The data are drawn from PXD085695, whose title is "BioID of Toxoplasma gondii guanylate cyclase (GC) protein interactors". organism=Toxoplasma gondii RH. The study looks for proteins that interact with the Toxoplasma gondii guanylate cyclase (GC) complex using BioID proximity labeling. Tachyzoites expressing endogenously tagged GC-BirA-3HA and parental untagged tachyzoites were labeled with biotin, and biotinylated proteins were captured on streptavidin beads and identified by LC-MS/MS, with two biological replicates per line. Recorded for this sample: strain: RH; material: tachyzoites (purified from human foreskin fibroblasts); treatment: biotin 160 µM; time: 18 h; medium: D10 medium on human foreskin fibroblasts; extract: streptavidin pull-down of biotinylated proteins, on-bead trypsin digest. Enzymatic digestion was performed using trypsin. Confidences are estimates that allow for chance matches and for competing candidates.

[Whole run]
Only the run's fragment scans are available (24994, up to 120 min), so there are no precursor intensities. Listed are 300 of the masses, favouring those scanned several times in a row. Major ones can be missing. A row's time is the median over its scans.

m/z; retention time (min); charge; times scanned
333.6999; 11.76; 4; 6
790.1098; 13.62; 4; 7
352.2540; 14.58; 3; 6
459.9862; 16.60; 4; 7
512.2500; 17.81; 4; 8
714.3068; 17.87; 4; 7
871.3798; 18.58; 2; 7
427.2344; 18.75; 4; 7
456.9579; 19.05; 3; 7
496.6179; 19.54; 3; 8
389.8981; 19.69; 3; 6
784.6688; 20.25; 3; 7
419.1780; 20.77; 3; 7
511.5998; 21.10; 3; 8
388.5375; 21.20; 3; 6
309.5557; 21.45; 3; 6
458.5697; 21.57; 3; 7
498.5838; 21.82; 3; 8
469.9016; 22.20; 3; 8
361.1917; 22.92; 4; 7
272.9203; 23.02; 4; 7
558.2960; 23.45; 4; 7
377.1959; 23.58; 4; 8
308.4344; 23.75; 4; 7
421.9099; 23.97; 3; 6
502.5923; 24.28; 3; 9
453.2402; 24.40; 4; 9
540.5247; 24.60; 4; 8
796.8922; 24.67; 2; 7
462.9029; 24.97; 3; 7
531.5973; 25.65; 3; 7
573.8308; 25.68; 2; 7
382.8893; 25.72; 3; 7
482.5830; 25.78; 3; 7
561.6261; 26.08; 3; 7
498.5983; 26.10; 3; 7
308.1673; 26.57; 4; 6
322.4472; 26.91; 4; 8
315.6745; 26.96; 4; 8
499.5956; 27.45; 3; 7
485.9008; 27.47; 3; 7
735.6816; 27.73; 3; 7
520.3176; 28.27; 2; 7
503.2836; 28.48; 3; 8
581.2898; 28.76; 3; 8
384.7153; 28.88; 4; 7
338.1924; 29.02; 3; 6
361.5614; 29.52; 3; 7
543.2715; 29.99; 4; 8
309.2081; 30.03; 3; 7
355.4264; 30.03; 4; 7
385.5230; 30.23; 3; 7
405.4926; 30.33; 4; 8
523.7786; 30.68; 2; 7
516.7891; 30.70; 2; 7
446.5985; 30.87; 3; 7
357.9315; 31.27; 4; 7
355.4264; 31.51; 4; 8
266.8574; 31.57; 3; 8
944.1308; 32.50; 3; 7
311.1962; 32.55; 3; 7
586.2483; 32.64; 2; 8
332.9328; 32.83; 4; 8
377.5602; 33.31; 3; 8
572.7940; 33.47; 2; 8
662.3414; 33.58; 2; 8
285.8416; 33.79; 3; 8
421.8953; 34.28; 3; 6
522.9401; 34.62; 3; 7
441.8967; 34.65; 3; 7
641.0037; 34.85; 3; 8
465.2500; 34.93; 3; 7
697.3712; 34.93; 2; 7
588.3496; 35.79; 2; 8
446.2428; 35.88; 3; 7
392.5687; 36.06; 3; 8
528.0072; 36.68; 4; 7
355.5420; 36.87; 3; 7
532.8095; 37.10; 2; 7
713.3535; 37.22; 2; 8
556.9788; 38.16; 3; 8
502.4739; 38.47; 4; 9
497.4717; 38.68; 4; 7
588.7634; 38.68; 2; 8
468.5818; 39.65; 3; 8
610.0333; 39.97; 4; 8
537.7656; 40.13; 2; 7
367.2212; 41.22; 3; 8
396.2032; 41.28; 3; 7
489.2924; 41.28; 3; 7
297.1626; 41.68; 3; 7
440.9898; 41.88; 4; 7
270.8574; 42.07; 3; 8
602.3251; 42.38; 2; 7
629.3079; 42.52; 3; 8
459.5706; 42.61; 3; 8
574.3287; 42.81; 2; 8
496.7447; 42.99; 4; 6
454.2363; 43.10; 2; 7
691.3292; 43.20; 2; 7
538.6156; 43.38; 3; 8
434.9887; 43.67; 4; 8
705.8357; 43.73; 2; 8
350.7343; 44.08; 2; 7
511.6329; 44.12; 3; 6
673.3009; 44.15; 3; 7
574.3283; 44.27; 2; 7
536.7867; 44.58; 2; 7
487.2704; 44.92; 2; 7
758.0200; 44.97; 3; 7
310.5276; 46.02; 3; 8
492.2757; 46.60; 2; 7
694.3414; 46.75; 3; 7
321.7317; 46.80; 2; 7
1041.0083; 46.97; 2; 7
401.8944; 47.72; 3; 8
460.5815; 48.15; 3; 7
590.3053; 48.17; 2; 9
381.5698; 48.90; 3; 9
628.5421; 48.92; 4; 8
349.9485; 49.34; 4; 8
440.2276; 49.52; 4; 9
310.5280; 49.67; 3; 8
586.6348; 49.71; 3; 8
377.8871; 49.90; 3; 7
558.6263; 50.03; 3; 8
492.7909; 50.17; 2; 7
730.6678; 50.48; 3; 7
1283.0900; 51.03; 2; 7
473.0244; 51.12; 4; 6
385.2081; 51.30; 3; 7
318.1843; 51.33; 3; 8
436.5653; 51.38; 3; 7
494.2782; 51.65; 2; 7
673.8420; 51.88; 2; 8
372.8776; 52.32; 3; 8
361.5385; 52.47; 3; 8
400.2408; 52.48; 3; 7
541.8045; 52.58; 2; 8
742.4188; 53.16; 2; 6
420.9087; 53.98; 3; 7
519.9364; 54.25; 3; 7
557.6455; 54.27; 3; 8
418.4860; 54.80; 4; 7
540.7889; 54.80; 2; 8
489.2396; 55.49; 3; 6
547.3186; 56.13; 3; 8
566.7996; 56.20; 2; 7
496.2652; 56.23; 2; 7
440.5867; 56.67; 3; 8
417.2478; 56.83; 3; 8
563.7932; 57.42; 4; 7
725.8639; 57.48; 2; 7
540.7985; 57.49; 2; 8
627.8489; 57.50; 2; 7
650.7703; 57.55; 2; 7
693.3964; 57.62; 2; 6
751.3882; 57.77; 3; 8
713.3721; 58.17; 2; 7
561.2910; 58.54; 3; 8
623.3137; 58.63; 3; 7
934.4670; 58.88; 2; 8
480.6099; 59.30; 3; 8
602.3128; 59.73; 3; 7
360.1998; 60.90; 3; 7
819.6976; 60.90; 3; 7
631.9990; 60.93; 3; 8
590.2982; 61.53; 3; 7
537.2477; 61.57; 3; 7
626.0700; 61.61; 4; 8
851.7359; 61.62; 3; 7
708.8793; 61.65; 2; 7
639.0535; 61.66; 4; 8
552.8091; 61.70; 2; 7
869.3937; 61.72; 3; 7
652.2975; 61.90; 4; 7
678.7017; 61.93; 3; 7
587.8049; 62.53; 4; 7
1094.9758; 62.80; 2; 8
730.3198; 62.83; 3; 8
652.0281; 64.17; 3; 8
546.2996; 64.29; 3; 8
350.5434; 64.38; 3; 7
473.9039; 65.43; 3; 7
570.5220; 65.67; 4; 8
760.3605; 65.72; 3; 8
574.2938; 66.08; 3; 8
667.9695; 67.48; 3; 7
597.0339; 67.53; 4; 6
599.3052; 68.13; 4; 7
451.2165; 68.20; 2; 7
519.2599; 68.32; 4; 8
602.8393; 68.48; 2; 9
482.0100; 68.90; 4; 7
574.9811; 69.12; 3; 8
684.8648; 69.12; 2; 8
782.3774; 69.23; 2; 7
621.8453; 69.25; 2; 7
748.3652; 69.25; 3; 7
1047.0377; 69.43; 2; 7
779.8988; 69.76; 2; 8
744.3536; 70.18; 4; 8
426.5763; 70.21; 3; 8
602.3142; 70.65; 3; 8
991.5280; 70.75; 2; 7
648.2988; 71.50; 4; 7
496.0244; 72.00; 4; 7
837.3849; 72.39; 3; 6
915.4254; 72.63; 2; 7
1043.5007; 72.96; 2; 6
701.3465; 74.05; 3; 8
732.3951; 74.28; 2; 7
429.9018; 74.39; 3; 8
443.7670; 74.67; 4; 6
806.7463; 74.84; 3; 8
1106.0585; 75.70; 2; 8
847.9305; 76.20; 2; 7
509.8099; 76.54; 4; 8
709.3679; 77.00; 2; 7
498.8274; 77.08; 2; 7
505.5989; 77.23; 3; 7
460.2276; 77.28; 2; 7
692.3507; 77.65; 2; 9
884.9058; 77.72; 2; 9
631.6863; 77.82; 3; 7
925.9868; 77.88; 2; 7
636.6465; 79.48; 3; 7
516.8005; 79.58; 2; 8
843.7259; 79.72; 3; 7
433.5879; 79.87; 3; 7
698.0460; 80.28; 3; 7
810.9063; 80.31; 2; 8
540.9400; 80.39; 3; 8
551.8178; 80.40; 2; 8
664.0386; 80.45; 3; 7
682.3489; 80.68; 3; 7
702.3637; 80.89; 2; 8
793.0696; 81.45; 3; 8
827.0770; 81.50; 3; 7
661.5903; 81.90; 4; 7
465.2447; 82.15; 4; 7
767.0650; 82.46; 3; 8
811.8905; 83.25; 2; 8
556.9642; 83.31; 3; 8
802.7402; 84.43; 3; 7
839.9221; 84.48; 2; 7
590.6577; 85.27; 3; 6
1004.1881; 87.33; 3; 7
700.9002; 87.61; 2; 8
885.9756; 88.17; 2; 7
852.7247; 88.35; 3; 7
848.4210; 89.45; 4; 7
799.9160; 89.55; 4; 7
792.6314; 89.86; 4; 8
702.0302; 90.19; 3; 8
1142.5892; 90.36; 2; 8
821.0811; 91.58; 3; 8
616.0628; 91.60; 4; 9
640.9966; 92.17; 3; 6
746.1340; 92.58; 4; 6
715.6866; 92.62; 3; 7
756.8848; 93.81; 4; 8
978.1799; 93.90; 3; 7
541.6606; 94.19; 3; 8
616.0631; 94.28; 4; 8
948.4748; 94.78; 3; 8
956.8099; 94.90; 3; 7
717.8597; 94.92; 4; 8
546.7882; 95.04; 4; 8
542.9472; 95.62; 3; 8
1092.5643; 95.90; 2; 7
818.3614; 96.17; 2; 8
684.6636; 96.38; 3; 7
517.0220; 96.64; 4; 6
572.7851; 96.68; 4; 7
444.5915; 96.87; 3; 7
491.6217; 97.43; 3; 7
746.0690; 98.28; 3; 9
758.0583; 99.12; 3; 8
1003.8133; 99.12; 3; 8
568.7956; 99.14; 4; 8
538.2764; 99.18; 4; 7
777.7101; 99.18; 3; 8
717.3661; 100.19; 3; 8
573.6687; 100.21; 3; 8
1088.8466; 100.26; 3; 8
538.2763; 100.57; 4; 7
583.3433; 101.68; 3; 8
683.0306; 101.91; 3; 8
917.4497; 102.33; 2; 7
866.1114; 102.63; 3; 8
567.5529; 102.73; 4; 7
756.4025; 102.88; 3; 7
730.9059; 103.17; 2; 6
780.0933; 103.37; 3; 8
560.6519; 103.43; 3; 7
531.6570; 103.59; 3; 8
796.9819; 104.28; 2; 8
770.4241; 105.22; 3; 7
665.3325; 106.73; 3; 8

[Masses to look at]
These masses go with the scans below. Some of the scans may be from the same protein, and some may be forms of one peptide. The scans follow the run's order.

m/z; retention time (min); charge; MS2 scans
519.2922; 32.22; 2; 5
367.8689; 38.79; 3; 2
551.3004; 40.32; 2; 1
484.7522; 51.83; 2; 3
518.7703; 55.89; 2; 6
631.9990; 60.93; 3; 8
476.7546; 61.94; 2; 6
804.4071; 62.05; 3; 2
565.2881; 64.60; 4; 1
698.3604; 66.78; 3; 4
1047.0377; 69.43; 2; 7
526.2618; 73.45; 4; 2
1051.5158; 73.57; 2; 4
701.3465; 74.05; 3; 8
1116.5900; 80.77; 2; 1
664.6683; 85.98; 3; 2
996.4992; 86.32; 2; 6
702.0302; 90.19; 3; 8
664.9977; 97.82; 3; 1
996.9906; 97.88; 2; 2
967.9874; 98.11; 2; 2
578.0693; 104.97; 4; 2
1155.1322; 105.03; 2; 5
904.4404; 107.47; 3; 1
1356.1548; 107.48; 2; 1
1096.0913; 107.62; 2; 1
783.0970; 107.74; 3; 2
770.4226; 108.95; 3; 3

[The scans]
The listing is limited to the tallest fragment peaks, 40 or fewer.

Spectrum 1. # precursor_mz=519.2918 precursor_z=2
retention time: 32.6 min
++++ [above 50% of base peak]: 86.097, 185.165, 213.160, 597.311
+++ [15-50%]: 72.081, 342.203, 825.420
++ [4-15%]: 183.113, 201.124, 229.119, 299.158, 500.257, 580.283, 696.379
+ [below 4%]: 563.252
What it could be:
  IVEVPGGPNR - high, 90%
From: Acetyl-CoA carboxylase ACC1 (TGRH88_000360, A0A7J6KFZ0)
Matched peaks:
500.257,y5
597.311,y6 +P
299.158,y6²⁺
696.379,y7 +V
825.420,y8 +E
213.160,b2 +IV
342.203,b3 +E
580.283,y6-NH3
185.165,a2
201.124,internal-VE-CO
229.119,internal-VE
72.081,imm. V
86.097,imm. L/I

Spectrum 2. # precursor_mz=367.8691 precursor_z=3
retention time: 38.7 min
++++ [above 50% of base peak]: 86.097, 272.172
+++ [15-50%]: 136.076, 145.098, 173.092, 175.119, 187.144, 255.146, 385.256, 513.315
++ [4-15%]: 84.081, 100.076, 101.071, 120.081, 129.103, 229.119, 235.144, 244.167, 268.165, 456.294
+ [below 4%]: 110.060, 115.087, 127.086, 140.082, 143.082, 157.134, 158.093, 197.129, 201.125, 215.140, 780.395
What it could be:
  ATLDSTGAIPR - very high, 99%
From: Acetyl-CoA carboxylase ACC1 (TGRH88_000360, A0A7J6KFZ0)
Matched peaks:
175.119,y1 +R
272.172,y2 +P
385.256,y3 +I
456.294,y4 +A
513.315,y5 +G
173.092,b2 +AT
158.093,y1-NH3
255.146,y2-NH3
268.165,b3-H2O
145.098,a2
187.144,internal-TL-CO
197.129,internal-TL-H2O
201.125,internal-LD-CO
215.140,internal-TL
229.119,internal-LD
86.097,imm. L/I

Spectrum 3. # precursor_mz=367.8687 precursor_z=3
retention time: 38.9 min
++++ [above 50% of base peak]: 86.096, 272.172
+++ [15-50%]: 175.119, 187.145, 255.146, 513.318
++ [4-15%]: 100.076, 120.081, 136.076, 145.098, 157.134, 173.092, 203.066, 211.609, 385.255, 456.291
The same precursor as scan 2 and at about the same time. The peaks in common include scan 2's b2, y1, y2, y3, y4 and y5.
What it could be:
  ATLDSTGAIPR - very high, 99%
From: Acetyl-CoA carboxylase ACC1 (TGRH88_000360, A0A7J6KFZ0)
Matched peaks:
175.119,y1 +R
272.172,y2 +P
385.255,y3 +I
456.291,y4 +A
513.318,y5 +G
173.092,b2 +AT
255.146,y2-NH3
145.098,a2
203.066,internal-DS
86.096,imm. L/I

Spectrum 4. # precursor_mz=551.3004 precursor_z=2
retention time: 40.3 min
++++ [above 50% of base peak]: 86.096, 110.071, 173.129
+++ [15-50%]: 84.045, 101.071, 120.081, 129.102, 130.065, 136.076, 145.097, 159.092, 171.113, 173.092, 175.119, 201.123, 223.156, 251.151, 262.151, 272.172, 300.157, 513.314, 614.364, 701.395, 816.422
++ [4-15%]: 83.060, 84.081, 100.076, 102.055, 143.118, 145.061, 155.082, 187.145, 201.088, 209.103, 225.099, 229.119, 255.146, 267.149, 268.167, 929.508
Same neutral mass as scan 2, in a different charge state, but 2 min later. Recurring here: scan 2's b2, y1, y2 and y5.
What it could be:
  ATLDSTGAIPR - very high, 99%
From: Acetyl-CoA carboxylase ACC1 (TGRH88_000360, A0A7J6KFZ0)
Matched peaks:
175.119,y1 +R
272.172,y2 +P
513.314,y5 +GAI
614.364,y6 +T
701.395,y7 +S
816.422,y8 +D
929.508,y9 +L
173.092,b2 +AT
255.146,y2-NH3
155.082,b2-H2O
268.167,b3-H2O
145.097,a2
86.096,imm. L/I

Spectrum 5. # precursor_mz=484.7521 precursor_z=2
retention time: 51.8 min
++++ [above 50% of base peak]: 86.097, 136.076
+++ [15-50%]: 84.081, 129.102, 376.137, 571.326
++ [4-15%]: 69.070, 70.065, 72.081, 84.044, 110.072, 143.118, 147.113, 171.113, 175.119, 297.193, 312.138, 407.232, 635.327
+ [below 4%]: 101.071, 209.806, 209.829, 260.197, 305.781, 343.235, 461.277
What it could be:
  IGYPMM[+15.9949]IK - high, 95%
  IGYPM[+15.9949]MIK - very low, 5%
The doubt is over which residue is modified.
From: Acetyl-CoA carboxylase ACC1 (TGRH88_000360, A0A7J6KFZ0)
Matched peaks (best match):
147.113,y1 +K
260.197,y2 +I
407.232,y3 +M[+15.9949]
635.327,y5 +PM
171.113,b2 +IG
129.102,y1-H2O
343.235,y3-CH4SO
571.326,y5-CH4SO
143.118,a2
376.137,internal-PMM[+15.9949]
70.065,imm. P
84.081,imm. K-NH3
86.097,imm. L/I
136.076,imm. Y

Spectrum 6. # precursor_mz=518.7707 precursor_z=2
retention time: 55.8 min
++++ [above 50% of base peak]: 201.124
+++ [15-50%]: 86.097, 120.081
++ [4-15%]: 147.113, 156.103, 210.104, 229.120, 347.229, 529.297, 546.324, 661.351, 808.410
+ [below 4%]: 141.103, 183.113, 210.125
What it could be:
  DIFDQATVK - very high, 99%
From: Acetyl-CoA carboxylase ACC1 (TGRH88_000360, A0A7J6KFZ0)
Matched peaks:
147.113,y1 +K
347.229,y3 +TV
546.324,y5 +QA
661.351,y6 +D
808.410,y7 +F
229.120,b2 +DI
529.297,y5-NH3
201.124,a2
86.097,imm. L/I
120.081,imm. F

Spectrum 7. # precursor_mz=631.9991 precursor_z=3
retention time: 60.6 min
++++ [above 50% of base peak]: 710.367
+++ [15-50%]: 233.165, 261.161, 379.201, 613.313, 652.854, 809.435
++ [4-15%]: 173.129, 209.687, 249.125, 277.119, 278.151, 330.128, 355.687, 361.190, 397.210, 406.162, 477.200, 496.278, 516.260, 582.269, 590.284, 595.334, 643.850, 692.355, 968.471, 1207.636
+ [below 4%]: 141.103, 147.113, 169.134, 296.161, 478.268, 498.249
What it could be:
  IFEEAPPTTVVPPHTMK - very high, 99%
From: Acetyl-CoA carboxylase ACC1 (TGRH88_000360, A0A7J6KFZ0)
Matched peaks:
147.113,y1 +K
278.151,y2 +M
379.201,y3 +T
516.260,y4 +H
613.313,y5 +P
710.367,y6 +P
355.687,y6²⁺
809.435,y7 +V
652.854,y12²⁺
261.161,b2 +IF
590.284,b5 +EEA
361.190,y3-H2O
498.249,y4-H2O
692.355,y6-H2O
496.278,y9-H2O²⁺
643.850,y12-H2O²⁺
968.471,b9-H2O
233.165,a2
249.125,internal-FE-CO
277.119,internal-FE
296.161,internal-PPT
330.128,internal-EEA
397.210,internal-PPTT
406.162,internal-FEE
477.200,internal-FEEA

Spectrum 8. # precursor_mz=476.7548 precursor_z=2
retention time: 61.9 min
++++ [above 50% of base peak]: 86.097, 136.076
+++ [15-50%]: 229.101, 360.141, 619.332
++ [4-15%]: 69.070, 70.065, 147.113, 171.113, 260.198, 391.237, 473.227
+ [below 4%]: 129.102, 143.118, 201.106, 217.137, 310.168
Relative to scan 5, the neutral mass is about 15.99 Da lighter. Shared peaks include scan 5's b2, y1 and y2. Shifted by that mass: scan 5's y3 to 391.237, y5 to 619.332.
What it could be:
  IGYPMMIK - very high, 99%
From: Acetyl-CoA carboxylase ACC1 (TGRH88_000360, A0A7J6KFZ0)
Matched peaks:
147.113,y1 +K
260.198,y2 +I
391.237,y3 +M
619.332,y5 +PM
310.168,y5²⁺
171.113,b2 +IG
129.102,y1-H2O
143.118,a2
201.106,internal-PM-CO
229.101,internal-PM
360.141,internal-PMM
473.227,internal-PMMI
70.065,imm. P
86.097,imm. L/I
136.076,imm. Y

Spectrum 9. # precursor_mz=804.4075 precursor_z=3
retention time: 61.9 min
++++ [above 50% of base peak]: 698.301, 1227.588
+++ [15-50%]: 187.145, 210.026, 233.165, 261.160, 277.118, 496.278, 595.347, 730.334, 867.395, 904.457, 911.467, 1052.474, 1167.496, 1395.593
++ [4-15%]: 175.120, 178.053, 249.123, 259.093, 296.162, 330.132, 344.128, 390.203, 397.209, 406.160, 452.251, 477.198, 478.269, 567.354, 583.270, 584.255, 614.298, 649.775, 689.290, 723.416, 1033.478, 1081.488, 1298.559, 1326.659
Compared with scan 7, the neutral mass is about 517.23 Da heavier. Recurring here: scan 7's b2. Moved by the same mass, divided by the ion's charge: scan 7's y4 to 1033.478 (y8 here), y6 to 1227.588 (y10 here), y6²⁺ to 614.298 (y10²⁺ here), y7 to 1326.659 (y11 here), y12²⁺ to 911.467 (y16²⁺ here).
What it could be:
  IFEEAPPTTVVPPHTMKEMEK - high, 90%
From: Acetyl-CoA carboxylase ACC1 (TGRH88_000360, A0A7J6KFZ0)
Matched peaks:
1033.478,y8
1227.588,y10 +PP
614.298,y10²⁺
1326.659,y11 +V
911.467,y16²⁺
261.160,b2 +IF
390.203,b3 +E
233.165,a2
296.162,internal-PPT
330.132,internal-EEA
397.209,internal-PPTT
406.160,internal-FEE
477.198,internal-FEEA
496.278,internal-PPTTV
595.347,internal-PPTTVV
Likely also present: TIPMDGQHFC[+57.0215]FTR (2+), giving y1 175.120, y4 583.270, y5 730.334, y6 867.395, y8 1052.474, y9 1167.496, y11 1395.593

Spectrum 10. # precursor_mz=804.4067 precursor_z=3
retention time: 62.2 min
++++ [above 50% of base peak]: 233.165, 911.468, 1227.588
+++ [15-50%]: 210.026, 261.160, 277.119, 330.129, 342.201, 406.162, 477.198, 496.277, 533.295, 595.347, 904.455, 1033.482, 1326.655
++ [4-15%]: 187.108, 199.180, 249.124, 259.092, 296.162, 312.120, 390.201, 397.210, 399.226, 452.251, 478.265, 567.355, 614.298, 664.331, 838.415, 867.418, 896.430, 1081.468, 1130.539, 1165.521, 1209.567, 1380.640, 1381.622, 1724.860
The same precursor as scan 9 and at about the same time. The peaks in common include that scan's b2, b3, y8, y10, y10²⁺, y11 and y16²⁺.
What it could be:
  IFEEAPPTTVVPPHTMKEMEK - very high, 99%
From: Acetyl-CoA carboxylase ACC1 (TGRH88_000360, A0A7J6KFZ0)
Matched peaks:
664.331,y5
896.430,y7 +TM
1033.482,y8 +H
1130.539,y9 +P
1227.588,y10 +P
614.298,y10²⁺
1326.655,y11 +V
1724.860,y15
911.468,y16²⁺ +P
261.160,b2 +IF
390.201,b3 +E
1209.567,y10-H2O
867.418,b8-H2O
233.165,a2
249.124,internal-FE-CO
259.092,internal-EE
277.119,internal-FE
296.162,internal-PPT
312.120,internal-EEA-H2O
330.129,internal-EEA
397.210,internal-PPTT
399.226,internal-PTTV
406.162,internal-FEE
477.198,internal-FEEA
496.277,internal-PPTTV
595.347,internal-PPTTVV

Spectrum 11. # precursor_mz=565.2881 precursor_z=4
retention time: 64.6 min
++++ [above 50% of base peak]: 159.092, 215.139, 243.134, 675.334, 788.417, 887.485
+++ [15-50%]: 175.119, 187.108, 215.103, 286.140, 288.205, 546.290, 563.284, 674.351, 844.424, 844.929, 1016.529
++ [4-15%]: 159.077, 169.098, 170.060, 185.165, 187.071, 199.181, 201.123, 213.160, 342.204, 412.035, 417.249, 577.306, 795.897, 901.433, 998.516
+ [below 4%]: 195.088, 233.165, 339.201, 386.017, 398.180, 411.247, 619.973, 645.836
What it could be:
  VDAVWPGWGHASENPNLPRR - high, 90%
From: Acetyl-CoA carboxylase ACC1 (TGRH88_000360, A0A7J6KFZ0)
Matched peaks:
175.119,y1 +R
577.306,y10²⁺
645.836,y11²⁺ +H
674.351,y12²⁺ +G
795.897,y14²⁺ +GW
844.424,y15²⁺ +P
563.284,y15³⁺
215.103,b2 +VD
286.140,b3 +A
411.247,y3-NH3
187.108,a2
398.180,internal-PGWG
159.092,imm. W
844.929,y15²⁺ 13C

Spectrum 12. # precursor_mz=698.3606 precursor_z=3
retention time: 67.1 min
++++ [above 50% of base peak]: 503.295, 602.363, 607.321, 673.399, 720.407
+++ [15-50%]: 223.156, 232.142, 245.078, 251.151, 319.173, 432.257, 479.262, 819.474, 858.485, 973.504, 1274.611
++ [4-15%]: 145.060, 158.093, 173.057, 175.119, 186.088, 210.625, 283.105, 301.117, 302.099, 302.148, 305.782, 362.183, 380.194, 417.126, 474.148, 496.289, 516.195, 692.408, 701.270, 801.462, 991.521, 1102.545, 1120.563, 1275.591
What it could be:
  HIEVQIVGDEDGQAVALSGR - very high, 99%
From: Acetyl-CoA carboxylase ACC1 (TGRH88_000360, A0A7J6KFZ0)
Matched peaks:
175.119,y1 +R
232.142,y2 +G
319.173,y3 +S
432.257,y4 +L
503.295,y5 +A
602.363,y6 +V
673.399,y7 +A
801.462,y8 +Q
858.485,y9 +G
973.504,y10 +D
1102.545,y11 +E
1274.611,y13 +GD
251.151,b2 +HI
380.194,b3 +E
479.262,b4 +V
607.321,b5 +Q
720.407,b6 +I
819.474,b7 +V
991.521,b9 +GD
1120.563,b10 +E
158.093,y1-NH3
302.148,y3-NH3
362.183,b3-H2O
1275.591,b12-NH3
223.156,a2
692.408,a6
145.060,internal-SG
173.057,internal-GD
186.088,internal-GQ
245.078,internal-DE
301.117,internal-DGQ
302.099,internal-GDE
417.126,internal-GDED

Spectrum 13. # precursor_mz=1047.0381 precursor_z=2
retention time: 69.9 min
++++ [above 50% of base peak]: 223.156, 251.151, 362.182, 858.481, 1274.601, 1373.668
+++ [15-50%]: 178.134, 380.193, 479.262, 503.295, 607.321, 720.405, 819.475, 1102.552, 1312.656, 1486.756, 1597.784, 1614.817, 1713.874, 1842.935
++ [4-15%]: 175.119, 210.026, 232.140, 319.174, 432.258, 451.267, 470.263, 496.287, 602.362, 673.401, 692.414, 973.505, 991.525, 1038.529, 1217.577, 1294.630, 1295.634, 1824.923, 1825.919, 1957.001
Same neutral mass as scan 12, at another charge, but 3 min later. Shared peaks include that scan's y4, y5, y6, y7, y9, y10, y11 and y13.
What it could be:
  HIEVQIVGDEDGQAVALSGR - very high, 99%
From: Acetyl-CoA carboxylase ACC1 (TGRH88_000360, A0A7J6KFZ0)
Matched peaks:
175.119,y1 +R
232.140,y2 +G
319.174,y3 +S
432.258,y4 +L
503.295,y5 +A
602.362,y6 +V
673.401,y7 +A
858.481,y9 +GQ
973.505,y10 +D
1102.552,y11 +E
1217.577,y12 +D
1274.601,y13 +G
1373.668,y14 +V
1486.756,y15 +I
1614.817,y16 +Q
1713.874,y17 +V
1842.935,y18 +E
251.151,b2 +HI
380.193,b3 +E
479.262,b4 +V
607.321,b5 +Q
720.405,b6 +I
819.475,b7 +V
991.525,b9 +GD
1597.784,y16-NH3
1824.923,y18-H2O
362.182,b3-H2O
223.156,a2
451.267,a4
692.414,a6
1038.529,precursor-NH3²⁺
470.263,internal-IEVQ
1825.919,y18-H2O 13C

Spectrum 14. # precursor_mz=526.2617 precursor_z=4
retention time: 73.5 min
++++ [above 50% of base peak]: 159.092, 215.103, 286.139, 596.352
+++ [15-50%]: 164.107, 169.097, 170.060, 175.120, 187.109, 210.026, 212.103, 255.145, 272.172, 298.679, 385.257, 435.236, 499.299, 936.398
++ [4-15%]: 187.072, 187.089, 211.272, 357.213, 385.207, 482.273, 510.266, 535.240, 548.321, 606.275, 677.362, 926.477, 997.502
Against scan 11, the neutral mass is about 156.11 Da lighter. Shared peaks include scan 11's b2, b3 and y1.
What it could be:
  VDAVWPGWGHASENPNLPR - very high, 99%
From: Acetyl-CoA carboxylase ACC1 (TGRH88_000360, A0A7J6KFZ0)
Matched peaks:
175.120,y1 +R
272.172,y2 +P
385.257,y3 +L
499.299,y4 +N
596.352,y5 +P
298.679,y5²⁺
926.477,y8 +SEN
997.502,y9 +A
215.103,b2 +VD
286.139,b3 +A
385.207,b4 +V
255.145,y2-NH3
482.273,y4-NH3
187.109,a2
357.213,a4
187.072,internal-DA
212.103,internal-NP
535.240,internal-PGWGH
606.275,internal-PGWGHA
159.092,imm. W

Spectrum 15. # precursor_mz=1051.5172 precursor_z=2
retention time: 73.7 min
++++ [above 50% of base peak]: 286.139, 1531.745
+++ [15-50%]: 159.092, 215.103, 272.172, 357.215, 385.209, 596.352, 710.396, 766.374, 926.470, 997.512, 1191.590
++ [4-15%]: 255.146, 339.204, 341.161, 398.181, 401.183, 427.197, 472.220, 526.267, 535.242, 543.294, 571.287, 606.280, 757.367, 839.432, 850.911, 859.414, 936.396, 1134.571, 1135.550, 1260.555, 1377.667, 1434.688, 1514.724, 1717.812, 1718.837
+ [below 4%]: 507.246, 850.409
Same neutral mass as scan 14, in a different charge state and at about the same time. Shared peaks include scan 14's b2, b3, b4, y2, y5, y8 and y9.
What it could be:
  VDAVWPGWGHASENPNLPR - very high, 99%
From: Acetyl-CoA carboxylase ACC1 (TGRH88_000360, A0A7J6KFZ0)
Matched peaks:
272.172,y2 +PR
596.352,y5 +PNL
710.396,y6 +N
839.432,y7 +E
926.470,y8 +S
997.512,y9 +A
1134.571,y10 +H
1191.590,y11 +G
1377.667,y12 +W
1434.688,y13 +G
1531.745,y14 +P
766.374,y14²⁺
1717.812,y15 +W
859.414,y15²⁺
215.103,b2 +VD
286.139,b3 +A
385.209,b4 +V
571.287,b5 +W
255.146,y2-NH3
1514.724,y14-NH3
757.367,y14-H2O²⁺
850.409,y15-H2O²⁺
357.215,a4
543.294,a5
341.161,internal-WPG
398.181,internal-PGWG
472.220,internal-DAVW
535.242,internal-PGWGH
606.280,internal-PGWGHA
159.092,imm. W

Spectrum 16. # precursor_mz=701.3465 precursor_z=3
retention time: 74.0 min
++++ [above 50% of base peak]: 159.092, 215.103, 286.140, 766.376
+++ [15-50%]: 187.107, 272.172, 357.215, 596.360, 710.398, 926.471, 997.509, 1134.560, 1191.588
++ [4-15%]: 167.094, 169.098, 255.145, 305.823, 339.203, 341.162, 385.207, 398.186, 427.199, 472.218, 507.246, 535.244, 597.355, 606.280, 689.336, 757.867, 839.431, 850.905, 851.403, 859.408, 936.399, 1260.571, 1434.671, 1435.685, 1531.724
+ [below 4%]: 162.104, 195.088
The same neutral mass as scan 14, at another charge and at about the same time. Recurring here: that scan's b2, b3, b4, y2, y5, y8 and y9.
What it could be:
  VDAVWPGWGHASENPNLPR - very high, 99%
From: Acetyl-CoA carboxylase ACC1 (TGRH88_000360, A0A7J6KFZ0)
Matched peaks:
272.172,y2 +PR
596.360,y5 +PNL
710.398,y6 +N
839.431,y7 +E
926.471,y8 +S
997.509,y9 +A
1134.560,y10 +H
1191.588,y11 +G
689.336,y12²⁺ +W
1434.671,y13 +G
1531.724,y14 +P
766.376,y14²⁺
859.408,y15²⁺ +W
215.103,b2 +VD
286.140,b3 +A
385.207,b4 +V
255.145,y2-NH3
757.867,y14-NH3²⁺
850.905,y15-NH3²⁺
187.107,a2
357.215,a4
167.094,internal-GH-CO
195.088,internal-GH
341.162,internal-WPG
472.218,internal-DAVW
535.244,internal-PGWGH
606.280,internal-PGWGHA
159.092,imm. W
851.403,y15-NH3²⁺ 13C
1435.685,y13 13C

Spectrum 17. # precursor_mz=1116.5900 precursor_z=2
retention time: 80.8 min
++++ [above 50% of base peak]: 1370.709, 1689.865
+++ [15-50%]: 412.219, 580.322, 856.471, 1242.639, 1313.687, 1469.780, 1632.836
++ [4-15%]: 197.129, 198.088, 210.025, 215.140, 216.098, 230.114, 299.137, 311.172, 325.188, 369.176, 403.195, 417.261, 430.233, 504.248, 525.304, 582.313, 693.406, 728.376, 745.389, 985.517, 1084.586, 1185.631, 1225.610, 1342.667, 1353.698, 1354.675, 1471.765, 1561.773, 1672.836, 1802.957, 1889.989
What it could be:
  LTQSLGYVGAGTVEYLYNRK - very high, 99%
From: Acetyl-CoA carboxylase ACC1 (TGRH88_000360, A0A7J6KFZ0)
Matched peaks:
417.261,y3 +NRK
580.322,y4 +Y
693.406,y5 +L
856.471,y6 +Y
985.517,y7 +E
1084.586,y8 +V
1185.631,y9 +T
1242.639,y10 +G
1313.687,y11 +A
1370.709,y12 +G
1469.780,y13 +V
1632.836,y14 +Y
1689.865,y15 +G
1802.957,y16 +L
1889.989,y17 +S
215.140,b2 +LT
430.233,b4 +QS
1225.610,y10-NH3
1353.698,y12-NH3
1672.836,y15-NH3
197.129,b2-H2O
325.188,b3-H2O
412.219,b4-H2O
525.304,b5-H2O
745.389,b7-H2O
198.088,internal-QS-H2O
216.098,internal-QS
230.114,internal-TQ

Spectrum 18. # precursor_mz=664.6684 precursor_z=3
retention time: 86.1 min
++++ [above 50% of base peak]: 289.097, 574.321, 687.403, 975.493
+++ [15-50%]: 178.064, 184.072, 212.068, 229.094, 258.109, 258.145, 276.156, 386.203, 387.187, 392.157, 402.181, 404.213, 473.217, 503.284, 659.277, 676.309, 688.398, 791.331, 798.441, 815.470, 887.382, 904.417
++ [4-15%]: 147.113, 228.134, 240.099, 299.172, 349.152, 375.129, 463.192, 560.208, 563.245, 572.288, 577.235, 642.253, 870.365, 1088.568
What it could be:
  NNYANVDLIC[+57.0215]QIAVQEK - very high, 99%
From: Acetyl-CoA carboxylase ACC1 (TGRH88_000360, A0A7J6KFZ0)
Matched peaks:
147.113,y1 +K
276.156,y2 +E
404.213,y3 +Q
503.284,y4 +V
574.321,y5 +A
687.403,y6 +I
815.470,y7 +Q
975.493,y8 +C[+57.0215]
1088.568,y9 +I
229.094,b2 +NN
392.157,b3 +Y
463.192,b4 +A
577.235,b5 +N
676.309,b6 +V
791.331,b7 +D
904.417,b8 +L
258.145,y2-H2O
386.203,y3-H2O
387.187,y3-NH3
798.441,y7-NH3
212.068,b2-NH3
375.129,b3-NH3
560.208,b5-NH3
659.277,b6-NH3
887.382,b8-NH3
228.134,internal-VQ
240.099,internal-QE-H2O
258.109,internal-QE
289.097,internal-C[+57.0215]Q
299.172,internal-AVQ
349.152,internal-NYA
402.181,internal-IC[+57.0215]Q
473.217,internal-C[+57.0215]QIA

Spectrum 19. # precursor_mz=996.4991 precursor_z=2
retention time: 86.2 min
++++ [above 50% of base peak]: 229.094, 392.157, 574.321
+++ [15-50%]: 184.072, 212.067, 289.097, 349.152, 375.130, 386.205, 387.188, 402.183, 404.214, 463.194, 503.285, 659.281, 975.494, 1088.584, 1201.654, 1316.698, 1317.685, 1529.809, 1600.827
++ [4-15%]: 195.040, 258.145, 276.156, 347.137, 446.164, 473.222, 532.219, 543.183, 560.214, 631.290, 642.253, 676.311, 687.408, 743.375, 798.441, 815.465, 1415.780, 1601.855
Same neutral mass as scan 18, in a different charge state and at about the same time. The peaks in common include scan 18's y2, y3, y4, y5, y6, y7, y8 and y9.
What it could be:
  NNYANVDLIC[+57.0215]QIAVQEK - very high, 99%
From: Acetyl-CoA carboxylase ACC1 (TGRH88_000360, A0A7J6KFZ0)
Matched peaks:
276.156,y2 +EK
404.214,y3 +Q
503.285,y4 +V
574.321,y5 +A
687.408,y6 +I
815.465,y7 +Q
975.494,y8 +C[+57.0215]
1088.584,y9 +I
1201.654,y10 +L
1316.698,y11 +D
1529.809,y13 +NV
1600.827,y14 +A
229.094,b2 +NN
392.157,b3 +Y
463.194,b4 +A
676.311,b6 +NV
258.145,y2-H2O
386.205,y3-H2O
387.188,y3-NH3
798.441,y7-NH3
212.067,b2-NH3
375.130,b3-NH3
446.164,b4-NH3
560.214,b5-NH3
659.281,b6-NH3
289.097,internal-C[+57.0215]Q
349.152,internal-NYA
402.183,internal-IC[+57.0215]Q
473.222,internal-C[+57.0215]QIA

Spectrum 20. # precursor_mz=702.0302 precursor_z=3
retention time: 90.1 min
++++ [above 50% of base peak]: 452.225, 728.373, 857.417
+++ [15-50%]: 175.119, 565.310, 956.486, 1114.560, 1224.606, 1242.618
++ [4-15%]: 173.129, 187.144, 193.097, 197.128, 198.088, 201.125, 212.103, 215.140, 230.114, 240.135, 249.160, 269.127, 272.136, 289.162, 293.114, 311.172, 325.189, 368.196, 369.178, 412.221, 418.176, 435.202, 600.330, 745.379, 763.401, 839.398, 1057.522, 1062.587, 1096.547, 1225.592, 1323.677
Relative to scan 17, this peptide measures about 128.10 Da lighter. Recurring here: that scan's b2. Shifted by that mass: scan 17's y3 to 289.162 (y2 here), y4 to 452.225 (y3 here), y5 to 565.310 (y4 here), y6 to 728.373 (y5 here), y7 to 857.417 (y6 here).
What it could be:
  LTQSLGYVGAGTVEYLYNR - very high, 99%
From: Acetyl-CoA carboxylase ACC1 (TGRH88_000360, A0A7J6KFZ0)
Matched peaks:
175.119,y1 +R
289.162,y2 +N
452.225,y3 +Y
565.310,y4 +L
728.373,y5 +Y
857.417,y6 +E
956.486,y7 +V
1114.560,y9 +GT
1242.618,y11 +GA
215.140,b2 +LT
600.330,b6
763.401,b7 +Y
272.136,y2-NH3
435.202,y3-NH3
839.398,y6-H2O
1096.547,y9-H2O
1224.606,y11-H2O
1225.592,y11-NH3
1323.677,y12-H2O
197.128,b2-H2O
325.189,b3-H2O
412.221,b4-H2O
187.144,a2
173.129,internal-SL-CO
201.125,internal-SL
212.103,internal-TQ-H2O
230.114,internal-TQ
293.114,internal-EY

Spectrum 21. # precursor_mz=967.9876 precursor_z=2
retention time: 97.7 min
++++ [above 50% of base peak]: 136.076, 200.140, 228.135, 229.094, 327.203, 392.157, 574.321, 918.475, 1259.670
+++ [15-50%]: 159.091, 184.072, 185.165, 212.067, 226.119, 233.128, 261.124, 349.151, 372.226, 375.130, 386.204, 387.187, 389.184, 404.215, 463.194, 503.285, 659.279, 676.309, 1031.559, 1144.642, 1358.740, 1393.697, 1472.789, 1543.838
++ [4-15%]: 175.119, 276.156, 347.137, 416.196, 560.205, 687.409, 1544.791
Relative to scan 18, the neutral mass is about 57.02 Da lighter. The peaks in common include that scan's b3, b4, b6, y2, y3, y4, y5 and y6. Shifted by that mass: that scan's y8 to 918.475, y9 to 1031.559.
What it could be:
  NNYANVDLICQIAVQEK - very high, 99%
From: Acetyl-CoA carboxylase ACC1 (TGRH88_000360, A0A7J6KFZ0)
Matched peaks:
276.156,y2 +EK
404.215,y3 +Q
503.285,y4 +V
574.321,y5 +A
687.409,y6 +I
918.475,y8 +CQ
1031.559,y9 +I
1144.642,y10 +L
1259.670,y11 +D
1358.740,y12 +V
1472.789,y13 +N
229.094,b2 +NN
392.157,b3 +Y
463.194,b4 +A
676.309,b6 +NV
386.204,y3-H2O
387.187,y3-NH3
212.067,b2-NH3
375.130,b3-NH3
659.279,b6-NH3
200.140,internal-VQ-CO
228.135,internal-VQ
349.151,internal-NYA
416.196,internal-CQIA
136.076,imm. Y

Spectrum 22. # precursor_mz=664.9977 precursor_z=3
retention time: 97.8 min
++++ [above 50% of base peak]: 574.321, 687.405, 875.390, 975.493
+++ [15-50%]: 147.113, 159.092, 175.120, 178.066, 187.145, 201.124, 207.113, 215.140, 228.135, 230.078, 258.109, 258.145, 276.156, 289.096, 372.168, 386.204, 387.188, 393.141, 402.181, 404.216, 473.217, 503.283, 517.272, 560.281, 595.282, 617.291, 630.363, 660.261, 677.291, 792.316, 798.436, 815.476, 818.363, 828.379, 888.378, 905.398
Relative to scan 19, this peptide measures about 0.99 Da heavier. Recurring here: that scan's y2, y3, y4, y5, y6 and y8. Shifted by that mass: that scan's b2 to 230.078, b3 to 393.141, b6 to 677.291.
What it could be:
  NN[+0.9840]YANVDLIC[+57.0215]QIAVQEK - low, 50%
  N[+0.9840]NYANVDLIC[+57.0215]QIAVQEK - low, 45%
The doubt is over which residue is modified.
From: Acetyl-CoA carboxylase ACC1 (TGRH88_000360, A0A7J6KFZ0)
Matched peaks (best match):
147.113,y1 +K
276.156,y2 +E
404.216,y3 +Q
503.283,y4 +V
574.321,y5 +A
687.405,y6 +I
975.493,y8 +C[+57.0215]Q
230.078,b2 +NN[+0.9840]
393.141,b3 +Y
677.291,b6 +ANV
792.316,b7 +D
905.398,b8 +L
258.145,y2-H2O
386.204,y3-H2O
387.188,y3-NH3
798.436,y7-NH3
660.261,b6-NH3
888.378,b8-NH3
228.135,internal-VQ
258.109,internal-QE
289.096,internal-C[+57.0215]Q
402.181,internal-IC[+57.0215]Q
473.217,internal-C[+57.0215]QIA

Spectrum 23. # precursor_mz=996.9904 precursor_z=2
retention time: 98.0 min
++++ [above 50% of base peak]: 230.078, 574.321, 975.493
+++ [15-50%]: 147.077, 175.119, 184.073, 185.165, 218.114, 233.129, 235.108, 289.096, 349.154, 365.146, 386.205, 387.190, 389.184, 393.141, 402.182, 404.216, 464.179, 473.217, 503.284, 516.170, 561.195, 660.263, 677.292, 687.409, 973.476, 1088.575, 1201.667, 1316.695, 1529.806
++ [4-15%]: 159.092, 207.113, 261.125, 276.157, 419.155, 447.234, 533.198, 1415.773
Relative to scan 19, this peptide measures about 0.98 Da heavier. The peaks in common include that scan's y4, y5, y6, y8, y9, y10, y11 and y13. Moved by the same mass: that scan's b2 to 230.078, b3 to 393.141, b4 to 464.179, b6 to 677.292.
What it could be:
  NN[+0.9840]YANVDLIC[+57.0215]QIAVQEK - moderate, 80%
  N[+0.9840]NYANVDLIC[+57.0215]QIAVQEK - very low, 20%
The doubt is over which residue is modified.
From: Acetyl-CoA carboxylase ACC1 (TGRH88_000360, A0A7J6KFZ0)
Matched peaks (best match):
276.157,y2 +EK
404.216,y3 +Q
503.284,y4 +V
574.321,y5 +A
687.409,y6 +I
975.493,y8 +C[+57.0215]Q
1088.575,y9 +I
1201.667,y10 +L
1316.695,y11 +D
1415.773,y12 +V
1529.806,y13 +N
230.078,b2 +NN[+0.9840]
393.141,b3 +Y
464.179,b4 +A
677.292,b6 +NV
386.205,y3-H2O
387.190,y3-NH3
561.195,b5-NH3
660.263,b6-NH3
365.146,a3
207.113,internal-YA-CO
235.108,internal-YA
289.096,internal-C[+57.0215]Q
349.154,internal-YAN
402.182,internal-IC[+57.0215]Q
473.217,internal-C[+57.0215]QIA

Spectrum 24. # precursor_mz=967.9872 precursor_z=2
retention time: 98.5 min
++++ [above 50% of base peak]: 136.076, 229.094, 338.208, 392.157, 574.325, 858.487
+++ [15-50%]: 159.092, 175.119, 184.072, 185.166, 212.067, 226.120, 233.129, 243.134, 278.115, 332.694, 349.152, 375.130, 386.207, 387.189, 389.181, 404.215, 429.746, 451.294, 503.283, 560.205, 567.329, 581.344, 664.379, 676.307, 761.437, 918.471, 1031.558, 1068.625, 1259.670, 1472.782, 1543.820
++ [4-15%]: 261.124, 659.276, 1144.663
Same precursor as scan 21. Recurring here: scan 21's b6, y3, y4, y5, y8, y9, y11 and y13.
What it could be:
  NNYANVDLICQIAVQEK - very high, 99%
From: Acetyl-CoA carboxylase ACC1 (TGRH88_000360, A0A7J6KFZ0)
Matched peaks:
404.215,y3 +QEK
503.283,y4 +V
574.325,y5 +A
918.471,y8 +CQI
1031.558,y9 +I
1259.670,y11 +DL
1472.782,y13 +NV
1543.820,y14 +A
229.094,b2 +NN
392.157,b3 +Y
676.307,b6 +ANV
386.207,y3-H2O
387.189,y3-NH3
212.067,b2-NH3
375.130,b3-NH3
659.276,b6-NH3
278.115,internal-NY
349.152,internal-NYA
136.076,imm. Y

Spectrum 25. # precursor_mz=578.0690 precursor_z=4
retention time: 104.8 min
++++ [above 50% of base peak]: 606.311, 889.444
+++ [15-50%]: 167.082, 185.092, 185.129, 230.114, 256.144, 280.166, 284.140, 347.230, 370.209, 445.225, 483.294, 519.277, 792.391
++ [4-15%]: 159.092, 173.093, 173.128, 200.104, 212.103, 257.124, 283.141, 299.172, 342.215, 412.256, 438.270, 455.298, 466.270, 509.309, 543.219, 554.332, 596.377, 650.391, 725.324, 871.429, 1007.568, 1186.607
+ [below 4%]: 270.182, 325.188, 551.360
What it could be:
  IAANILAQTAGVPSIPWSGDSLK - high, 90%
From: Acetyl-CoA carboxylase ACC1 (TGRH88_000360, A0A7J6KFZ0)
Matched peaks:
347.230,y3 +SLK
519.277,y5 +GD
606.311,y6 +S
792.391,y7 +W
889.444,y8 +P
445.225,y8²⁺
1186.607,y11 +PSI
185.129,b2 +IA
370.209,b4 +AN
483.294,b5 +I
596.377,b6 +L
871.429,y8-H2O
466.270,b5-NH3
650.391,b7-NH3
342.215,a4
455.298,a5
167.082,internal-PS-H2O
173.093,internal-TA
185.092,internal-PS
200.104,internal-AQ
212.103,internal-QT-H2O
230.114,internal-QT
256.144,internal-PW-CO
257.124,internal-AAN
284.140,internal-PW
299.172,internal-ANI
325.188,internal-AGVP
412.256,internal-ANIL
543.219,internal-PWSGD
159.092,imm. W

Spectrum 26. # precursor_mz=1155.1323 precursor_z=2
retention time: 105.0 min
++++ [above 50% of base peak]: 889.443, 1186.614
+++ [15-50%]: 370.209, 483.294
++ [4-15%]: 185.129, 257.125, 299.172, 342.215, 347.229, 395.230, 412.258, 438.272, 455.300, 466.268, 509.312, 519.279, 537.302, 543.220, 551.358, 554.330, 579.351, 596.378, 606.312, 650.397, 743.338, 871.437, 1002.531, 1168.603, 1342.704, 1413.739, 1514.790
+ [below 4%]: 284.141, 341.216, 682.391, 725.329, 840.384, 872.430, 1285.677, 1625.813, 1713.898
Same neutral mass as scan 25, in a different charge state and at about the same time. Recurring here: scan 25's b4, b5, b6, y3, y5, y6, y8 and y11.
What it could be:
  IAANILAQTAGVPSIPWSGDSLK - very high, 99%
From: Acetyl-CoA carboxylase ACC1 (TGRH88_000360, A0A7J6KFZ0)
Matched peaks:
347.229,y3 +SLK
519.279,y5 +GD
606.312,y6 +S
889.443,y8 +PW
1002.531,y9 +I
1186.614,y11 +PS
1285.677,y12 +V
1342.704,y13 +G
1413.739,y14 +A
1514.790,y15 +T
1713.898,y17 +AQ
185.129,b2 +IA
370.209,b4 +AN
483.294,b5 +I
596.378,b6 +L
871.437,y8-H2O
1168.603,y11-H2O
1625.813,y16-NH3
466.268,b5-NH3
579.351,b6-NH3
342.215,a4
455.300,a5
257.125,internal-AAN
284.141,internal-PW
299.172,internal-ANI
341.216,internal-NIL
395.230,internal-PSIP
412.258,internal-ANIL
543.220,internal-PWSGD

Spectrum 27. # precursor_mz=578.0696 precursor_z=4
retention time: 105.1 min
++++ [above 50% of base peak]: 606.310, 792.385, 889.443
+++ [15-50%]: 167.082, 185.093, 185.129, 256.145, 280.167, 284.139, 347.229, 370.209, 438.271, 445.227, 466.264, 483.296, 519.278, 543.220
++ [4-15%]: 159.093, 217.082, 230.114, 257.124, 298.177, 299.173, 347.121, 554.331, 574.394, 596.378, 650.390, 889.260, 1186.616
Same neutral mass as scan 26, in a different charge state and at about the same time. Recurring here: that scan's b4, b5, b6, y3, y5, y6, y8 and y11.
What it could be:
  IAANILAQTAGVPSIPWSGDSLK - high, 90%
From: Acetyl-CoA carboxylase ACC1 (TGRH88_000360, A0A7J6KFZ0)
Matched peaks:
347.229,y3 +SLK
519.278,y5 +GD
606.310,y6 +S
792.385,y7 +W
889.443,y8 +P
445.227,y8²⁺
1186.616,y11 +PSI
185.129,b2 +IA
370.209,b4 +AN
483.296,b5 +I
596.378,b6 +L
466.264,b5-NH3
650.390,b7-NH3
167.082,internal-PS-H2O
185.093,internal-PS
230.114,internal-QT
256.145,internal-PW-CO
257.124,internal-AAN
280.167,internal-PSI-H2O
284.139,internal-PW
298.177,internal-PSI
299.173,internal-ANI
347.121,internal-SGDS
543.220,internal-PWSGD
159.093,imm. W

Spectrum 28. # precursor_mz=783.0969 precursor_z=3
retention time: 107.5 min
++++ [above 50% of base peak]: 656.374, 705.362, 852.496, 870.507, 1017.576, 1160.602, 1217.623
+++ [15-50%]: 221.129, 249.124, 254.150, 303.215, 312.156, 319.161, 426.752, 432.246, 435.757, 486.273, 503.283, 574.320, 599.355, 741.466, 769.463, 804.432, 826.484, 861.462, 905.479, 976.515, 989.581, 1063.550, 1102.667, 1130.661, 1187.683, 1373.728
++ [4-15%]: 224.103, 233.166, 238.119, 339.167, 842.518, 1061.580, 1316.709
What it could be:
  RLSELGITFIGPSATVMAALGDK - very high, 99%
From: Acetyl-CoA carboxylase ACC1 (TGRH88_000360, A0A7J6KFZ0)
Matched peaks:
319.161,y3 +GDK
432.246,y4 +L
503.283,y5 +A
574.320,y6 +A
705.362,y7 +M
804.432,y8 +V
905.479,y9 +T
976.515,y10 +A
1063.550,y11 +S
1160.602,y12 +P
1217.623,y13 +G
486.273,b4
599.355,b5 +L
656.374,b6 +G
769.463,b7 +I
870.507,b8 +T
435.757,b8²⁺
1017.576,b9 +F
1130.661,b10 +I
1187.683,b11 +G
852.496,b8-H2O
426.752,b8-H2O²⁺
741.466,a7
842.518,a8
989.581,a9
1102.667,a10
221.129,internal-TF-CO
249.124,internal-TF

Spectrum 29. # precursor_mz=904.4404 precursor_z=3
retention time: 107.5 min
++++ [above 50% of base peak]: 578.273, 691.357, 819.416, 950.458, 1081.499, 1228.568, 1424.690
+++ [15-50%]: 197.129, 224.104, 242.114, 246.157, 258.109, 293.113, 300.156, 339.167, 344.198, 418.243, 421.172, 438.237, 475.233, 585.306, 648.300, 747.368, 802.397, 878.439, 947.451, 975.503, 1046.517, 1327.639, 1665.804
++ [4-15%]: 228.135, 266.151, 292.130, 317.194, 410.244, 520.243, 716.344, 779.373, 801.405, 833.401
What it could be:
  GAYEQVVAEVPGSPVFMMQLC[+57.0215]TAAR - very high, 98%
From: Acetyl-CoA carboxylase ACC1 (TGRH88_000360, A0A7J6KFZ0)
Matched peaks:
246.157,y2 +AR
317.194,y3 +A
418.243,y4 +T
578.273,y5 +C[+57.0215]
691.357,y6 +L
819.416,y7 +Q
950.458,y8 +M
1081.499,y9 +M
1228.568,y10 +F
1327.639,y11 +V
1424.690,y12 +P
1665.804,y15 +PGS
833.401,y15²⁺
292.130,b3 +GAY
421.172,b4 +E
648.300,b6 +QV
747.368,b7 +V
947.451,b9 +AE
1046.517,b10 +V
801.405,y7-H2O
802.397,y7-NH3
197.129,internal-VP
224.104,internal-PGS-H2O
228.135,internal-QV
242.114,internal-PGS
258.109,internal-EQ
293.113,internal-YE
300.156,internal-VAE
339.167,internal-PGSP
344.198,internal-PVF
438.237,internal-PGSPV
520.243,internal-YEQV
585.306,internal-PGSPVF

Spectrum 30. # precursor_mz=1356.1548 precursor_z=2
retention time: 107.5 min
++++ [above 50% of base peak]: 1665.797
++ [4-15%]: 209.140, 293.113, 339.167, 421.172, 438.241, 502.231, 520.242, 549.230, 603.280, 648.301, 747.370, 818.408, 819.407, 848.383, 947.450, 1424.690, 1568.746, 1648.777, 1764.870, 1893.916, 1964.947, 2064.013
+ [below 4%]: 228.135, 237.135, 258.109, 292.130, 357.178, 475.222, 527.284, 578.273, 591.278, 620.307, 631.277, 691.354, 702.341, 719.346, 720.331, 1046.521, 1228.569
The same neutral mass as scan 29, at another charge and at about the same time. Shared peaks include scan 29's b7, b9, b10, y5, y6, y10, y12 and y15.
What it could be:
  GAYEQVVAEVPGSPVFMMQLC[+57.0215]TAAR - very high, 99%
From: Acetyl-CoA carboxylase ACC1 (TGRH88_000360, A0A7J6KFZ0)
Matched peaks:
578.273,y5
691.354,y6 +L
1228.569,y10
1424.690,y12 +PV
1568.746,y14 +GS
1665.797,y15 +P
1764.870,y16 +V
1893.916,y17 +E
1964.947,y18 +A
2064.013,y19 +V
292.130,b3 +GAY
421.172,b4 +E
549.230,b5 +Q
648.301,b6 +V
747.370,b7 +V
818.408,b8 +A
947.450,b9 +E
1046.521,b10 +V
1648.777,y15-NH3
631.277,b6-NH3
620.307,a6
228.135,internal-QV
258.109,internal-EQ
293.113,internal-YE
339.167,internal-PGSP
357.178,internal-EQV
520.242,internal-YEQV

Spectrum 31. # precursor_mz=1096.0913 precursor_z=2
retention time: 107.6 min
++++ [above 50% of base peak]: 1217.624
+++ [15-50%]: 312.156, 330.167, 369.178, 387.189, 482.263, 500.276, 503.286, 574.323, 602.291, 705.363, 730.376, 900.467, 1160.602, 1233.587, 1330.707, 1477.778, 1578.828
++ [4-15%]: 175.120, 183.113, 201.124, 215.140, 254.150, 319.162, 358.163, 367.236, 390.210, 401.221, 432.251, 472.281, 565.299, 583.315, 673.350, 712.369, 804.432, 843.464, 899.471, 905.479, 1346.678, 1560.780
Against scan 28, this peptide measures about 156.10 Da lighter. Shared peaks include that scan's y4, y5, y6, y7, y8, y9, y12 and y13. Shifted by that mass: scan 28's b4 to 330.167 (b3 here), b6 to 500.276 (b5 here).
What it could be:
  LSELGITFIGPSATVMAALGDK - very high, 98%
From: Acetyl-CoA carboxylase ACC1 (TGRH88_000360, A0A7J6KFZ0)
Matched peaks:
319.162,y3 +GDK
432.251,y4 +L
503.286,y5 +A
574.323,y6 +A
705.363,y7 +M
804.432,y8 +V
905.479,y9 +T
1160.602,y12 +PSA
1217.624,y13 +G
1330.707,y14 +I
1477.778,y15 +F
1578.828,y16 +T
201.124,b2 +LS
330.167,b3 +E
500.276,b5 +LG
183.113,b2-H2O
312.156,b3-H2O
482.263,b5-H2O
843.464,b8-H2O
472.281,a5
215.140,internal-IT
387.189,internal-SELG

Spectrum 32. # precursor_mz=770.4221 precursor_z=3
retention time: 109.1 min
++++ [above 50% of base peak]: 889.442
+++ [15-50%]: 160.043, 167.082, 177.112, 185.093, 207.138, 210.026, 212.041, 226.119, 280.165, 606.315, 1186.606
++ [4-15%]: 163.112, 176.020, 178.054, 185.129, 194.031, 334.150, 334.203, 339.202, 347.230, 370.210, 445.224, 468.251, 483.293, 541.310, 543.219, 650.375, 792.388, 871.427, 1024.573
The same neutral mass as scan 25, at another charge, but 4 min later. Shared peaks include scan 25's b4, b5, y3, y6, y7, y8, y8²⁺ and y11.
What it could be:
  IAANILAQTAGVPSIPWSGDSLK - high, 90%
From: Acetyl-CoA carboxylase ACC1 (TGRH88_000360, A0A7J6KFZ0)
Matched peaks:
347.230,y3 +SLK
606.315,y6 +SGD
792.388,y7 +W
889.442,y8 +P
445.224,y8²⁺
1186.606,y11 +PSI
185.129,b2 +IA
370.210,b4 +AN
483.293,b5 +I
1024.573,b11
871.427,y8-H2O
167.082,internal-PS-H2O
185.093,internal-PS
543.219,internal-PWSGD

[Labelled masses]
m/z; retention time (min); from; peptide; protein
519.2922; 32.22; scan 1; IVEVPGGPNR; Acetyl-CoA carboxylase ACC1 (A0A7J6KFZ0)
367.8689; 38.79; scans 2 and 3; ATLDSTGAIPR; Acetyl-CoA carboxylase ACC1 (A0A7J6KFZ0)
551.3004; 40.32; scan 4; ATLDSTGAIPR; Acetyl-CoA carboxylase ACC1 (A0A7J6KFZ0)
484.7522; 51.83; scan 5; IGYPMM[+15.9949]IK (site uncertain); Acetyl-CoA carboxylase ACC1 (A0A7J6KFZ0)
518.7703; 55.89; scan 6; DIFDQATVK; Acetyl-CoA carboxylase ACC1 (A0A7J6KFZ0)
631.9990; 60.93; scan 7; IFEEAPPTTVVPPHTMK; Acetyl-CoA carboxylase ACC1 (A0A7J6KFZ0)
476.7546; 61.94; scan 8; IGYPMMIK; Acetyl-CoA carboxylase ACC1 (A0A7J6KFZ0)
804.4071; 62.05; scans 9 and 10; IFEEAPPTTVVPPHTMKEMEK; Acetyl-CoA carboxylase ACC1 (A0A7J6KFZ0)
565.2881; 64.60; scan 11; VDAVWPGWGHASENPNLPRR; Acetyl-CoA carboxylase ACC1 (A0A7J6KFZ0)
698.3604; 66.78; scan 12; HIEVQIVGDEDGQAVALSGR; Acetyl-CoA carboxylase ACC1 (A0A7J6KFZ0)
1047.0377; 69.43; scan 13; HIEVQIVGDEDGQAVALSGR; Acetyl-CoA carboxylase ACC1 (A0A7J6KFZ0)
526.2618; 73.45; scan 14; VDAVWPGWGHASENPNLPR; Acetyl-CoA carboxylase ACC1 (A0A7J6KFZ0)
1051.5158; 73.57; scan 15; VDAVWPGWGHASENPNLPR; Acetyl-CoA carboxylase ACC1 (A0A7J6KFZ0)
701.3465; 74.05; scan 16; VDAVWPGWGHASENPNLPR; Acetyl-CoA carboxylase ACC1 (A0A7J6KFZ0)
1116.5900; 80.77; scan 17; LTQSLGYVGAGTVEYLYNRK; Acetyl-CoA carboxylase ACC1 (A0A7J6KFZ0)
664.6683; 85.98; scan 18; NNYANVDLIC[+57.0215]QIAVQEK; Acetyl-CoA carboxylase ACC1 (A0A7J6KFZ0)
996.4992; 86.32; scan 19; NNYANVDLIC[+57.0215]QIAVQEK; Acetyl-CoA carboxylase ACC1 (A0A7J6KFZ0)
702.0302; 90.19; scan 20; LTQSLGYVGAGTVEYLYNR; Acetyl-CoA carboxylase ACC1 (A0A7J6KFZ0)
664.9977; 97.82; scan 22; NN[+0.9840]YANVDLIC[+57.0215]QIAVQEK (site uncertain); Acetyl-CoA carboxylase ACC1 (A0A7J6KFZ0)
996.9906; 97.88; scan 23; NN[+0.9840]YANVDLIC[+57.0215]QIAVQEK (site uncertain); Acetyl-CoA carboxylase ACC1 (A0A7J6KFZ0)
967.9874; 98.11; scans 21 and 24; NNYANVDLICQIAVQEK; Acetyl-CoA carboxylase ACC1 (A0A7J6KFZ0)
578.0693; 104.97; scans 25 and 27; IAANILAQTAGVPSIPWSGDSLK; Acetyl-CoA carboxylase ACC1 (A0A7J6KFZ0)
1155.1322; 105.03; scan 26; IAANILAQTAGVPSIPWSGDSLK; Acetyl-CoA carboxylase ACC1 (A0A7J6KFZ0)
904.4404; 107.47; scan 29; GAYEQVVAEVPGSPVFMMQLC[+57.0215]TAAR; Acetyl-CoA carboxylase ACC1 (A0A7J6KFZ0)
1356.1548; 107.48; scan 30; GAYEQVVAEVPGSPVFMMQLC[+57.0215]TAAR; Acetyl-CoA carboxylase ACC1 (A0A7J6KFZ0)
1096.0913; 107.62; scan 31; LSELGITFIGPSATVMAALGDK; Acetyl-CoA carboxylase ACC1 (A0A7J6KFZ0)
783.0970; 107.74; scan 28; RLSELGITFIGPSATVMAALGDK; Acetyl-CoA carboxylase ACC1 (A0A7J6KFZ0)
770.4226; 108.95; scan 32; IAANILAQTAGVPSIPWSGDSLK; Acetyl-CoA carboxylase ACC1 (A0A7J6KFZ0)

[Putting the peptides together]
- Scans 1, 2, 3, 4, 5, 6, 7, 8, 9, 10, 11, 12, 13, 14, 15, 16, 17, 18, 19, 20, 21, 22, 23, 24, 25, 26, 27, 28, 29, 30, 31 and 32: 16 peptides of Acetyl-CoA carboxylase ACC1 (TGRH88_000360, A0A7J6KFZ0). These scans cover residues 383-494, 506-513, 534-578, 589-609 and 614-633 of its 2600 residues.